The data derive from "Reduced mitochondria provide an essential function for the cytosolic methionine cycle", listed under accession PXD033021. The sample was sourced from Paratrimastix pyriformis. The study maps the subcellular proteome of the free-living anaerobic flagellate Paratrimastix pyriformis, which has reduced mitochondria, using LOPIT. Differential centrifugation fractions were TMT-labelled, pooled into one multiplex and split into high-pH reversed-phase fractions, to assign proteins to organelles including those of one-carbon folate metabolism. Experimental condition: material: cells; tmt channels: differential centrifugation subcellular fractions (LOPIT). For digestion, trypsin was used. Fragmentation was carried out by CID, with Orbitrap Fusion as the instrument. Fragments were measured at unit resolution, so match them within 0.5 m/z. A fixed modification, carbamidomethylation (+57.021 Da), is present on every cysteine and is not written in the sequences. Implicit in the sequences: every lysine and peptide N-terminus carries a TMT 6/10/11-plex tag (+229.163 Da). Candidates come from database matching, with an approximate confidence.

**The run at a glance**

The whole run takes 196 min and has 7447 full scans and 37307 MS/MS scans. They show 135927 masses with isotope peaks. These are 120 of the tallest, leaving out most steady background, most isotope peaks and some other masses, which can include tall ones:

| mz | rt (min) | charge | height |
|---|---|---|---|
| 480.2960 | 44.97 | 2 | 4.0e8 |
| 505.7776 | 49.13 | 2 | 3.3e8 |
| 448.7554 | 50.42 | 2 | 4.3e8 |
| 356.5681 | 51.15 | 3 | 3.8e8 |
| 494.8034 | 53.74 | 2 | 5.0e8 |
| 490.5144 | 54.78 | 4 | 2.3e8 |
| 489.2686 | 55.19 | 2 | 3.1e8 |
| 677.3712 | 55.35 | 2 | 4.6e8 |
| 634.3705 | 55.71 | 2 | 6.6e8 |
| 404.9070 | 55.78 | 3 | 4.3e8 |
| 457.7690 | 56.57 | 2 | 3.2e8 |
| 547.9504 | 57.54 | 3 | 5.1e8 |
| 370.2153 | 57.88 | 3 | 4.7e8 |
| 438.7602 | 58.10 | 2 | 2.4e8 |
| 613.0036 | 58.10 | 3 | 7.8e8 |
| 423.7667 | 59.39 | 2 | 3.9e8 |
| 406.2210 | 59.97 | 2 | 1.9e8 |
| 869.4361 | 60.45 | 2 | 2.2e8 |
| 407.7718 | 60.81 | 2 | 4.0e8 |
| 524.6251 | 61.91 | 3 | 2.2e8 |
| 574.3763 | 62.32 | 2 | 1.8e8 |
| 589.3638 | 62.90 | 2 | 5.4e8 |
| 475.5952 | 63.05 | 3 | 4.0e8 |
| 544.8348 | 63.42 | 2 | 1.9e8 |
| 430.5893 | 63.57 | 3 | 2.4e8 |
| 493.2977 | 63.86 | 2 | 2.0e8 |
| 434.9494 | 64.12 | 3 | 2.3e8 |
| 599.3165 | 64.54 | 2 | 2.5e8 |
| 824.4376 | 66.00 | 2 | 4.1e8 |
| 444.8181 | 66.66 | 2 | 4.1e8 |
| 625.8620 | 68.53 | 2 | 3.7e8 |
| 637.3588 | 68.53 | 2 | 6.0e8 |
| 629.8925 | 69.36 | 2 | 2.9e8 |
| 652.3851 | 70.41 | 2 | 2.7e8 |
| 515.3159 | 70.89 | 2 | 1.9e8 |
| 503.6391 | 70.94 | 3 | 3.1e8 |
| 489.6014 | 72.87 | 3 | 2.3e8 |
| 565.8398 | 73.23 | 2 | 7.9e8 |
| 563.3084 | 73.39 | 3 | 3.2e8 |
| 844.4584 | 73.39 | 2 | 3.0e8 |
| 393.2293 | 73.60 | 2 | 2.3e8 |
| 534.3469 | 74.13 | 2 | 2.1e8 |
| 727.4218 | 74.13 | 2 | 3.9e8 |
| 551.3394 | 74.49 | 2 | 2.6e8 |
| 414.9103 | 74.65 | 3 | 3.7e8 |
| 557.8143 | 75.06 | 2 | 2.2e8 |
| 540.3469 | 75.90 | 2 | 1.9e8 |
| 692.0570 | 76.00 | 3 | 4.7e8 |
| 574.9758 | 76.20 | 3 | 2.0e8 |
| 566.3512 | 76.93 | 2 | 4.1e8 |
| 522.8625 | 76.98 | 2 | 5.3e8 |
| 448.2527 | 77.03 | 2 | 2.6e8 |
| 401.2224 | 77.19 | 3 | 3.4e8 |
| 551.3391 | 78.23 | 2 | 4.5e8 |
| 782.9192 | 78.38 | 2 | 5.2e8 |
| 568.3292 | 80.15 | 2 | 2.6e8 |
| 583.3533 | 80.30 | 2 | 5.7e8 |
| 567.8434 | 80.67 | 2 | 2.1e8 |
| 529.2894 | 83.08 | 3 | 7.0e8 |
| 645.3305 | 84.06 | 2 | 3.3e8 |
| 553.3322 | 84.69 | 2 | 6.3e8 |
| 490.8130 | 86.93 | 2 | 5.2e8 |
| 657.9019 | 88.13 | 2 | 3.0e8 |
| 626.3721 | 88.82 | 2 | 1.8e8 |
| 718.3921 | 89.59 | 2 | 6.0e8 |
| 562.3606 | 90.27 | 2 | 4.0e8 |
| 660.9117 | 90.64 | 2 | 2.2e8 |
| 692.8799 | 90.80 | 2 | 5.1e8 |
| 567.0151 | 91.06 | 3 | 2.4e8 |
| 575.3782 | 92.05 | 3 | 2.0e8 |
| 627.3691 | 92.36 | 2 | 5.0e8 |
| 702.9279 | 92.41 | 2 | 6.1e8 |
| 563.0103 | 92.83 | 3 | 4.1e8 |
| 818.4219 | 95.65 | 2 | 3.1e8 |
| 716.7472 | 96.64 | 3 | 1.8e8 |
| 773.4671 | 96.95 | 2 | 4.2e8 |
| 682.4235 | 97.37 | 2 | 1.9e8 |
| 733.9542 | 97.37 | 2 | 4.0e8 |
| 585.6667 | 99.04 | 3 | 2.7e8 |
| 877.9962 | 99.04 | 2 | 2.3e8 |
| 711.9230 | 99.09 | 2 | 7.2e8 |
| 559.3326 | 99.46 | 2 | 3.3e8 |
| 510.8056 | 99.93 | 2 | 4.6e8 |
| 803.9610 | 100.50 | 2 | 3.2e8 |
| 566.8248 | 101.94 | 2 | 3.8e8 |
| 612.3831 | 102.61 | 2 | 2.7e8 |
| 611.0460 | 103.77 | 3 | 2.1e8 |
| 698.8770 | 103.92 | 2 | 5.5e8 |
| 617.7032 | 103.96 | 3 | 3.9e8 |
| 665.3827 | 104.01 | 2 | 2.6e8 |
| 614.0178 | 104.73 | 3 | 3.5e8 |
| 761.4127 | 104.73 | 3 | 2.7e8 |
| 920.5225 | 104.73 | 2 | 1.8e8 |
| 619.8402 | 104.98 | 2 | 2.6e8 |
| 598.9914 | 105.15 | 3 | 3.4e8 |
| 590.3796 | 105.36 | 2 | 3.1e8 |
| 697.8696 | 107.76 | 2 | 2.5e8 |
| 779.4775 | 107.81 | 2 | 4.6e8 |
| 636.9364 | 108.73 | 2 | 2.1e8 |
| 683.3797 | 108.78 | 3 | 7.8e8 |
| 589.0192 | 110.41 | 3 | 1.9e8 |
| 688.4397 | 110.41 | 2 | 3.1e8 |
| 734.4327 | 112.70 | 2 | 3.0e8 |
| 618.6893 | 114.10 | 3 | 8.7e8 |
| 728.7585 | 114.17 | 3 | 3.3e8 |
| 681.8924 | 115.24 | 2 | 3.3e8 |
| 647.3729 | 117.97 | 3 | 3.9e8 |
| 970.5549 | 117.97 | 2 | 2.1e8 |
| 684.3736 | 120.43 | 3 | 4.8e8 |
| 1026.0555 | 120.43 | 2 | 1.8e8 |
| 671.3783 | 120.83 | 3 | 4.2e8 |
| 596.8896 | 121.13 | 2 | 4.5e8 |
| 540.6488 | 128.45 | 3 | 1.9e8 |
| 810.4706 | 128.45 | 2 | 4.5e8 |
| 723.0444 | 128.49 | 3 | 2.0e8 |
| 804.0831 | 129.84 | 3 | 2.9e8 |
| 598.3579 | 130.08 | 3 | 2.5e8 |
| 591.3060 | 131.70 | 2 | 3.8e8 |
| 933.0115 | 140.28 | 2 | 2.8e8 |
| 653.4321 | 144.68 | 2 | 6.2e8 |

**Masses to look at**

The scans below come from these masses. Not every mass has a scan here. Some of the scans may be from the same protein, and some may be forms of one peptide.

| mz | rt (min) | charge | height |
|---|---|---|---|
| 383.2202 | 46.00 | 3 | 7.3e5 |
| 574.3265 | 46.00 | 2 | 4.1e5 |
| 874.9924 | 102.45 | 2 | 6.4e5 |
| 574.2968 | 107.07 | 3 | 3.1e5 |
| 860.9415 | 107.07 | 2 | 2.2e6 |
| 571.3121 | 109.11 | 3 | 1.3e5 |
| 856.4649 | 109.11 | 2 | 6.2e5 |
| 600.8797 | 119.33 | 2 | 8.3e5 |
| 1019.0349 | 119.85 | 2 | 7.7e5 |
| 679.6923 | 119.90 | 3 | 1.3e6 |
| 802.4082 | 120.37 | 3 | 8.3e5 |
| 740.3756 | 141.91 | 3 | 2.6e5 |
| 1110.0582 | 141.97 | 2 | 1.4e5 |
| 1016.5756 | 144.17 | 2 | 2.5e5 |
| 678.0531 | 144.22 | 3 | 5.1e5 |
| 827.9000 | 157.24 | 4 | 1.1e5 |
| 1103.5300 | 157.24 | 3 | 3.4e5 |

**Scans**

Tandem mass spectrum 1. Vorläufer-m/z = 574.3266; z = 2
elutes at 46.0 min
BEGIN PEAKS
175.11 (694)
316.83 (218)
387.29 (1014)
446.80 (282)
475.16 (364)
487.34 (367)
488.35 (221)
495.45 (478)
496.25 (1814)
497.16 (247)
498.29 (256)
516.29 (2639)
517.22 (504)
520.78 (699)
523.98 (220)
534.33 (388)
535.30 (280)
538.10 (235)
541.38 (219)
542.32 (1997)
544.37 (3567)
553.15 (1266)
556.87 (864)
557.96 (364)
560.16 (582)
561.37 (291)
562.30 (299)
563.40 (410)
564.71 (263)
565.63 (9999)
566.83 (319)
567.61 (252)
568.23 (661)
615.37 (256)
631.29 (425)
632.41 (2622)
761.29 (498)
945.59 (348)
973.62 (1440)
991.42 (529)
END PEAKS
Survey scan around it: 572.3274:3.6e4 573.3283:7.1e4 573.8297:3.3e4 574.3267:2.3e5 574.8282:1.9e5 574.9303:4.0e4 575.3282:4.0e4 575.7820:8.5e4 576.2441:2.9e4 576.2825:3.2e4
Assignments: y1+ at 175.11; y3+ at 387.29; y4+ at 516.29; y5+ at 631.29; b3+ at 632.41; b4+ at 761.29; b6+ at 973.62; y4-H2O+ at 498.29; b3-NH3+ at 615.37; a6+ at 945.59; p-H2O++ at 565.63
Shortlist:
1. MRDEIVR 0.95
Source protein: Uncharacterized protein (PAPYR_3588, A0ABQ8ULZ2)

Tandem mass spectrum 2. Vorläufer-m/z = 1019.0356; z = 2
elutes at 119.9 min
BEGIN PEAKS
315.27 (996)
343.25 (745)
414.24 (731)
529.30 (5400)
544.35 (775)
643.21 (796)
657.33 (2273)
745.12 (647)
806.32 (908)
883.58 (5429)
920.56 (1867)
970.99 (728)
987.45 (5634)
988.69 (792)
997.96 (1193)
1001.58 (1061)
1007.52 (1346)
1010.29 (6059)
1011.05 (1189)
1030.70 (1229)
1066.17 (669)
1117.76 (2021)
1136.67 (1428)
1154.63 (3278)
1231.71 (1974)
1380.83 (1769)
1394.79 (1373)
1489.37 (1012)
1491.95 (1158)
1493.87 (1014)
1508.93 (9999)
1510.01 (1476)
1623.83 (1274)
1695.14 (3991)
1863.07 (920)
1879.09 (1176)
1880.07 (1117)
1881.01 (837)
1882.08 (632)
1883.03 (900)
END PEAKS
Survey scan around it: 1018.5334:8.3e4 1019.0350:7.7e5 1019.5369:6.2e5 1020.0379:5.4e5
Assignments: y5+ at 544.35; y6+ at 657.33; y8+ at 883.58; y9+ at 1030.70; y10+ at 1117.76; y11+ at 1231.71; y12+ at 1394.79; y13+ at 1508.93; y14+ at 1623.83; b1+ at 343.25; b2+ at 414.24; b3+ at 529.30; b5+ at 806.32; b6+ at 920.56; b7+ at 1007.52; b8+ at 1154.63; b10+ at 1380.83; b11+ at 1493.87; b15+ at 1863.07; b8-H2O+ at 1136.67; a1+ at 315.27; p-H2O++ at 1010.29; y13+ isotope at 1510.01
Shortlist:
1. IADNYNSFPELQAGLR 0.99
Source protein: E3 ubiquitin-protein ligase RGLG5 (PAPYR_5391, A0ABQ8UHZ7)

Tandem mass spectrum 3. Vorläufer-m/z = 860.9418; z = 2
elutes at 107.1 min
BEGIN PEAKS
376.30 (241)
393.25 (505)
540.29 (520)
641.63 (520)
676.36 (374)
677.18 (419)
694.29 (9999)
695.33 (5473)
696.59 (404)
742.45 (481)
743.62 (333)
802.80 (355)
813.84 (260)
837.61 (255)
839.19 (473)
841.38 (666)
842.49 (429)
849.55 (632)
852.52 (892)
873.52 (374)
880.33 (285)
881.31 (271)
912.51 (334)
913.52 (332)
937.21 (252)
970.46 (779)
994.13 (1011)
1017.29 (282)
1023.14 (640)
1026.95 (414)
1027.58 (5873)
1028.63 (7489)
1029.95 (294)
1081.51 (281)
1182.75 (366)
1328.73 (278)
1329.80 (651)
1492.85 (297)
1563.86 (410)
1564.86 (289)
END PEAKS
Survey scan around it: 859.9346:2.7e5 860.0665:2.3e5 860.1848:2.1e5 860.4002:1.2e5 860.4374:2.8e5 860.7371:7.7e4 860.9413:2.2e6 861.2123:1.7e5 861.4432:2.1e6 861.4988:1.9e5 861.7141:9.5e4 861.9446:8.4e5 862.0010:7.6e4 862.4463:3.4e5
Assignments: y6+ at 694.29; y8+ at 880.33; y12+ at 1328.73; b1+ at 393.25; b2+ at 540.29; b4+ at 742.45; b5+ at 841.38; b6+ at 912.51; b7+ at 1027.58; y6-H2O+ at 676.36; y6+ isotope at 695.33; b5+ isotope at 842.49
Shortlist:
1. YFTTVADPTFSSR 0.99
Source protein: Beta-lactamase (PAPYR_4976, A0ABQ8UL67)

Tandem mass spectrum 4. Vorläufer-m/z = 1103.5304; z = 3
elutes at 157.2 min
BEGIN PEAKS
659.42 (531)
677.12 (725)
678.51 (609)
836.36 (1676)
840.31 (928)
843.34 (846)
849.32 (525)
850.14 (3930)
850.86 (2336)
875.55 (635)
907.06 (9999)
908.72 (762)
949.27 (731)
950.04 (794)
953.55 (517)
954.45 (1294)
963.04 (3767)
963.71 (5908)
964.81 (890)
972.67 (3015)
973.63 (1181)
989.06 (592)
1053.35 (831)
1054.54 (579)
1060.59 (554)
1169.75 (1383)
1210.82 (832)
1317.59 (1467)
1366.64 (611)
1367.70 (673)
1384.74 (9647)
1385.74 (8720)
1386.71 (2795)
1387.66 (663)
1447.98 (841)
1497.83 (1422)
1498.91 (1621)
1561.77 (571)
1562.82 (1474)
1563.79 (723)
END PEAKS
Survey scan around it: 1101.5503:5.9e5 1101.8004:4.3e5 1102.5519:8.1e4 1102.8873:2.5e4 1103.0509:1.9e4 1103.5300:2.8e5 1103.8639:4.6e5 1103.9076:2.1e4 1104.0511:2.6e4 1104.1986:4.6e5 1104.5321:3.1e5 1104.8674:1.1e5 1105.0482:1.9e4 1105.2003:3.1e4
Assignments: y13+ at 1384.74; y14+ at 1497.83; b7+ at 972.67; b12+ at 1561.77; b13++ at 850.14; b15++ at 963.04; y13-H2O+ at 1366.64; y13-NH3+ at 1367.70; b7+ isotope at 973.63; y13+ isotope at 1385.74; y14+ isotope at 1498.91
Shortlist:
1. LMGQALEPFDDDHLIPSFGFGDQTTGDR 0.90
Source protein: E3 ubiquitin-protein ligase RGLG5 (PAPYR_5391, A0ABQ8UHZ7)

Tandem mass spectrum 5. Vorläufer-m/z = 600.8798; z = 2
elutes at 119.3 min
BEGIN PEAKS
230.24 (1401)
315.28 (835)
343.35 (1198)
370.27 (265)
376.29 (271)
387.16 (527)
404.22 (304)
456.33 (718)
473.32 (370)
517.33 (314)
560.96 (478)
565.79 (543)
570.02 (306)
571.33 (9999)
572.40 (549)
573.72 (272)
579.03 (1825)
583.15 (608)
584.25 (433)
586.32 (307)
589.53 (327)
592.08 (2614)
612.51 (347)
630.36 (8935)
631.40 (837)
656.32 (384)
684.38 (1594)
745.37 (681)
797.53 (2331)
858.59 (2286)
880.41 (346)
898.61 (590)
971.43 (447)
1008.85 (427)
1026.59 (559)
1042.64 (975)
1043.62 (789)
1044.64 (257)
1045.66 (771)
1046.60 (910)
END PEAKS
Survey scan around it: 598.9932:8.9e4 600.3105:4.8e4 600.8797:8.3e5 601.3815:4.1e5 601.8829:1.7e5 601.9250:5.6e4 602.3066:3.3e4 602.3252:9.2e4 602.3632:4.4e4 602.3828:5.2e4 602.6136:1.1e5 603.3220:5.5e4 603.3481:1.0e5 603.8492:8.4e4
Assignments: y3+ at 404.22; y4+ at 517.33; y5+ at 630.36; y6+ at 745.37; y7+ at 858.59; b1+ at 343.35; b2+ at 456.33; b3+ at 571.33; b4+ at 684.38; b5+ at 797.53; b6+ at 898.61; b7+ at 1026.59; y3-NH3+ at 387.16; y5-H2O+ at 612.51; a1+ at 315.28; p-H2O++ at 592.08; b3+ isotope at 572.40; y5+ isotope at 631.40
Shortlist:
1. IIDLITQR 0.99
Source protein: Uncharacterized protein (PAPYR_2618, A0ABQ8UPQ6)

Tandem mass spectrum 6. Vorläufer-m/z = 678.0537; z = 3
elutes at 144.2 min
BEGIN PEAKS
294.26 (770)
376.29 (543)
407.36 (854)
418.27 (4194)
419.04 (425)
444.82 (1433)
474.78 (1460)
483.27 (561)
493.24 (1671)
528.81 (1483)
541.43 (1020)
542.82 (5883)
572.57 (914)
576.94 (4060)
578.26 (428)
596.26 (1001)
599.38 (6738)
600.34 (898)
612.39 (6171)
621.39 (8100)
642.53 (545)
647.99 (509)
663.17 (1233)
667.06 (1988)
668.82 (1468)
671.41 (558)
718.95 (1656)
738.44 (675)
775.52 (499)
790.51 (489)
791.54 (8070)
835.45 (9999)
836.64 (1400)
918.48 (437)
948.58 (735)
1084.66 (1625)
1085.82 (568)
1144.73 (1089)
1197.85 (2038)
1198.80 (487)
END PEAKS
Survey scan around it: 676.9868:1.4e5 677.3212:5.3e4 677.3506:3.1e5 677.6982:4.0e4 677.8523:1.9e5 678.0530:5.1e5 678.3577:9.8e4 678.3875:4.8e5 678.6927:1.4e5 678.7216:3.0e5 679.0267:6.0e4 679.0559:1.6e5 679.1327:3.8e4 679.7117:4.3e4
Assignments: y4+ at 483.27; y5+ at 596.26; y7+ at 738.44; y8+ at 835.45; y8++ at 418.27; y9+ at 948.58; y9++ at 474.78; y11+ at 1144.73; y12++ at 621.39; b5+ at 791.54; b6++ at 444.82; b7++ at 493.24; b8+ at 1084.66; b8++ at 542.82; b9+ at 1197.85; b9++ at 599.38; b10++ at 647.99; b12++ at 718.95; b13++ at 775.52; y5-H2O+ at 578.26; y8+ isotope at 836.64; b8+ isotope at 1085.82; b9+ isotope at 1198.80
Shortlist:
1. YAVDLPPVLPAALQQAH 0.99
Source protein: Glycerophosphodiesterase GDE1 (PAPYR_4997, A0ABQ8UIZ0)

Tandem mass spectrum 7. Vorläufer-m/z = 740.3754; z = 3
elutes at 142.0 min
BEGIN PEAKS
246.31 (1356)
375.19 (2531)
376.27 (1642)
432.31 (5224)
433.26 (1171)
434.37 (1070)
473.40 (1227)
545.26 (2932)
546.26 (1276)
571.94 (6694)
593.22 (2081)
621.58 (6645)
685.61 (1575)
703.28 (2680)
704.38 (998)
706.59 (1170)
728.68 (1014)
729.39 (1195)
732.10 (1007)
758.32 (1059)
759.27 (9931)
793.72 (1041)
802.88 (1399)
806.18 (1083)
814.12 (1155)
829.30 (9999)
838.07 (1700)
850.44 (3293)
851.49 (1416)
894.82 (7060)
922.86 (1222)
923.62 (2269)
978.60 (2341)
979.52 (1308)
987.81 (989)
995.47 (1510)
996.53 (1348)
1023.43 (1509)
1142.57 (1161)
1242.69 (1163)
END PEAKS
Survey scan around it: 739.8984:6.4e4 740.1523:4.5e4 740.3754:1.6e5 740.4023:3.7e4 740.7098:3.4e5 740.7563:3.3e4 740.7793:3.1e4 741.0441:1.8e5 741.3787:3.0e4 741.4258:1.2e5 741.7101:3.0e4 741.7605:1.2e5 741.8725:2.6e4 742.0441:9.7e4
Assignments: y3+ at 375.19; y4+ at 432.31; y5+ at 545.26; y7+ at 703.28; y8+ at 850.44; b6+ at 995.47; b7+ at 1142.57; b7++ at 571.94; b8++ at 621.58; b9++ at 685.61; b10++ at 759.27; b11++ at 802.88; b12++ at 838.07; b13++ at 894.82; b14++ at 922.86; b15++ at 987.81; b16++ at 1023.43; b2-H2O+ at 473.40; b12-H2O++ at 829.30; y2+ or b2++ at 246.31; y9+ or b15-H2O++ at 978.60; y4+ isotope at 433.26; y5+ isotope at 546.26; y7+ isotope at 704.38; y8+ isotope at 851.49
Shortlist:
1. NFDNFQFVQFSAIGEAR 0.99
Source protein: E3 ubiquitin-protein ligase RGLG5 (PAPYR_5391, A0ABQ8UHZ7)

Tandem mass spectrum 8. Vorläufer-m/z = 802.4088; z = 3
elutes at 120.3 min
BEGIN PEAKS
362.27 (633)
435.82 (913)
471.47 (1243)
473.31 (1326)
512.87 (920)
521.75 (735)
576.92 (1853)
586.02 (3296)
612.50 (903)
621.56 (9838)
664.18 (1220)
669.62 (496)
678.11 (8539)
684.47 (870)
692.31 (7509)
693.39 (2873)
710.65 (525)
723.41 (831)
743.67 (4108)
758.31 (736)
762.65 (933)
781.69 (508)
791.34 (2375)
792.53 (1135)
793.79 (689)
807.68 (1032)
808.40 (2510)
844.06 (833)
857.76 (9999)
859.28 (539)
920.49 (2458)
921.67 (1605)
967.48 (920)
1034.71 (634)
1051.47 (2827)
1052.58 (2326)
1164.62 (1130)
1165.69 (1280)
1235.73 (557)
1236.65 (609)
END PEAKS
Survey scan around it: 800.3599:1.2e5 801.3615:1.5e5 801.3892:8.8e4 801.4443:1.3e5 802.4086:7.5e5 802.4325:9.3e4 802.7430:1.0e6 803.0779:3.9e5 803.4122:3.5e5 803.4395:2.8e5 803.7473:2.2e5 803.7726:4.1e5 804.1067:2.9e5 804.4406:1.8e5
Assignments: y5+ at 692.31; y6+ at 791.34; y7+ at 920.49; y8+ at 1051.47; y9+ at 1164.62; y10+ at 1235.73; y16++ at 967.48; b2+ at 473.31; b4+ at 723.41; b4++ at 362.27; b5++ at 435.82; b6++ at 471.47; b7++ at 521.75; b8++ at 586.02; b9++ at 621.56; b10++ at 678.11; b11++ at 743.67; b12++ at 808.40; b13++ at 857.76; b16++ at 1034.71; b9-H2O++ at 612.50; y5+ isotope at 693.39; y6+ isotope at 792.53; y7+ isotope at 921.67; y8+ isotope at 1052.58
Shortlist:
1. QDLHFATQALMEVPEQYR 0.99
Source protein: E3 ubiquitin-protein ligase RGLG5 (PAPYR_5391, A0ABQ8UHZ7)

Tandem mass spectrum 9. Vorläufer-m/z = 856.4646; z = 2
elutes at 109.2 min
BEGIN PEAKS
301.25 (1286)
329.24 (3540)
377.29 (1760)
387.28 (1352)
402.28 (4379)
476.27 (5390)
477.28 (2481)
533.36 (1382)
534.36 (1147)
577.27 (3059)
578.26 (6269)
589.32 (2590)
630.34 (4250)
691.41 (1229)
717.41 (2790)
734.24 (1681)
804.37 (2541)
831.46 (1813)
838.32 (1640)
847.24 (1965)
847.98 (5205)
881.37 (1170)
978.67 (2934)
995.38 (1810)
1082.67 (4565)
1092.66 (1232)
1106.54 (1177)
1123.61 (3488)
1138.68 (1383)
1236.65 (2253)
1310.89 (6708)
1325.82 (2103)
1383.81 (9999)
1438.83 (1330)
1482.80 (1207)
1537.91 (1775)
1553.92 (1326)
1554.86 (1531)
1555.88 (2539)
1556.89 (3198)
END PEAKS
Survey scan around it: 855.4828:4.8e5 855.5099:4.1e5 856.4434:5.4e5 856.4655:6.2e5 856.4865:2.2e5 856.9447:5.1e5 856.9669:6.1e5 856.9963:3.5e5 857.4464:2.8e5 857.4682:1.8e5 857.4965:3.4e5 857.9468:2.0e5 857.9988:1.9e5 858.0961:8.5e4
Assignments: y3+ at 387.28; y5+ at 630.34; y9+ at 1092.66; y11+ at 1383.81; b1+ at 329.24; b4+ at 691.41; b5+ at 804.37; b7+ at 1082.67; b9+ at 1325.82; b10+ at 1438.83; b11+ at 1537.91; a1+ at 301.25
Shortlist:
1. VYQAIYDQDLVR 0.99
Source protein: Beta-lactamase (PAPYR_4976, A0ABQ8UL67)

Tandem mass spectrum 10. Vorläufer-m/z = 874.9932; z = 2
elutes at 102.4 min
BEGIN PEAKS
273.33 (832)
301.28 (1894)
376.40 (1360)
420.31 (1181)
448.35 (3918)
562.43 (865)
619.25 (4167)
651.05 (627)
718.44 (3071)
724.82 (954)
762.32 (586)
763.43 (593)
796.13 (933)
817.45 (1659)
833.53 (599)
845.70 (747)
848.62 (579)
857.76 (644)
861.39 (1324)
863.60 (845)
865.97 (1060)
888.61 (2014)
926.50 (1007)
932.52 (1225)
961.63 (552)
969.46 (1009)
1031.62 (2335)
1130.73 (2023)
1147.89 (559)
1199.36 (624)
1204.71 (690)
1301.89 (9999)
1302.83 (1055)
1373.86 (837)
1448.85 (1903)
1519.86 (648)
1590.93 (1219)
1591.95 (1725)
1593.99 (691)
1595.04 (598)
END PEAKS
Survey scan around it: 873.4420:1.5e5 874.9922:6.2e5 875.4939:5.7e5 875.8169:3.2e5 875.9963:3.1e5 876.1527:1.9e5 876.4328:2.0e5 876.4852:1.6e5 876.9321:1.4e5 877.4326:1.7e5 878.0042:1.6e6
Assignments: y1+ at 376.40; y3+ at 562.43; y4+ at 619.25; y5+ at 718.44; y6+ at 817.45; y7+ at 888.61; y9+ at 1147.89; y10+ at 1204.71; y11+ at 1301.89; y12+ at 1448.85; y12++ at 724.82; b1+ at 301.28; b2+ at 448.35; b5+ at 762.32; b6+ at 861.39; b7+ at 932.52; b8+ at 1031.62; b9+ at 1130.73; b12+ at 1373.86; a1+ at 273.33; a2+ at 420.31; a6+ at 833.53; p-H2O++ at 865.97; y11+ isotope at 1302.83
Shortlist:
1. AFPGCVAVVGGEK 0.99
Source protein: Beta-lactamase (PAPYR_4976, A0ABQ8UL67)

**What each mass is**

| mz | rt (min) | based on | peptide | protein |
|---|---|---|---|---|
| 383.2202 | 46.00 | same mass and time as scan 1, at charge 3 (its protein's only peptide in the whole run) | MRDEIVR | Uncharacterized protein (A0ABQ8ULZ2) (rests on one peptide) |
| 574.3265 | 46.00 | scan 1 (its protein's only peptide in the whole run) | MRDEIVR | Uncharacterized protein (A0ABQ8ULZ2) (rests on one peptide) |
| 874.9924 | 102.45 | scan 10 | AFPGCVAVVGGEK | Beta-lactamase (A0ABQ8UL67) |
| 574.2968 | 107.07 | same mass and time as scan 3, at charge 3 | YFTTVADPTFSSR | Beta-lactamase (A0ABQ8UL67) |
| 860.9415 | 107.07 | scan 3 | YFTTVADPTFSSR | Beta-lactamase (A0ABQ8UL67) |
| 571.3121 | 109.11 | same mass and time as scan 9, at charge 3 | VYQAIYDQDLVR | Beta-lactamase (A0ABQ8UL67) |
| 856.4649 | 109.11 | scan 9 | VYQAIYDQDLVR | Beta-lactamase (A0ABQ8UL67) |
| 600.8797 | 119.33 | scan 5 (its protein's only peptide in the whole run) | IIDLITQR | Uncharacterized protein (A0ABQ8UPQ6) (rests on one peptide) |
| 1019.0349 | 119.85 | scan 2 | IADNYNSFPELQAGLR | E3 ubiquitin-protein ligase RGLG5 (A0ABQ8UHZ7) |
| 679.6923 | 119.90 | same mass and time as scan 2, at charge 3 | IADNYNSFPELQAGLR | E3 ubiquitin-protein ligase RGLG5 (A0ABQ8UHZ7) |
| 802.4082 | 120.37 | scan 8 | QDLHFATQALMEVPEQYR | E3 ubiquitin-protein ligase RGLG5 (A0ABQ8UHZ7) |
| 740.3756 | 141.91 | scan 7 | NFDNFQFVQFSAIGEAR | E3 ubiquitin-protein ligase RGLG5 (A0ABQ8UHZ7) |
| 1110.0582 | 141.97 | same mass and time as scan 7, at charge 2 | NFDNFQFVQFSAIGEAR | E3 ubiquitin-protein ligase RGLG5 (A0ABQ8UHZ7) |
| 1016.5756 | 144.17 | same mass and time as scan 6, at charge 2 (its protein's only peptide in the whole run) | YAVDLPPVLPAALQQAH | Glycerophosphodiesterase GDE1 (A0ABQ8UIZ0) (rests on one peptide) |
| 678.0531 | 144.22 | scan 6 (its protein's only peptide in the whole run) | YAVDLPPVLPAALQQAH | Glycerophosphodiesterase GDE1 (A0ABQ8UIZ0) (rests on one peptide) |
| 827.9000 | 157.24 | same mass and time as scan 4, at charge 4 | LMGQALEPFDDDHLIPSFGFGDQTTGDR | E3 ubiquitin-protein ligase RGLG5 (A0ABQ8UHZ7) |
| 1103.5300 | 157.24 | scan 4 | LMGQALEPFDDDHLIPSFGFGDQTTGDR | E3 ubiquitin-protein ligase RGLG5 (A0ABQ8UHZ7) |

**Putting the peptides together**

- Scans 2, 4, 7 and 8: 4 peptides of E3 ubiquitin-protein ligase RGLG5 (PAPYR_5391, A0ABQ8UHZ7). These scans cover residues 20-35, 83-110, 219-235 and 239-256 of its 303 residues.
- Scans 3, 9 and 10: 3 peptides of Beta-lactamase (PAPYR_4976, A0ABQ8UL67). These scans cover residues 37-49, 175-186 and 349-361 of its 411 residues.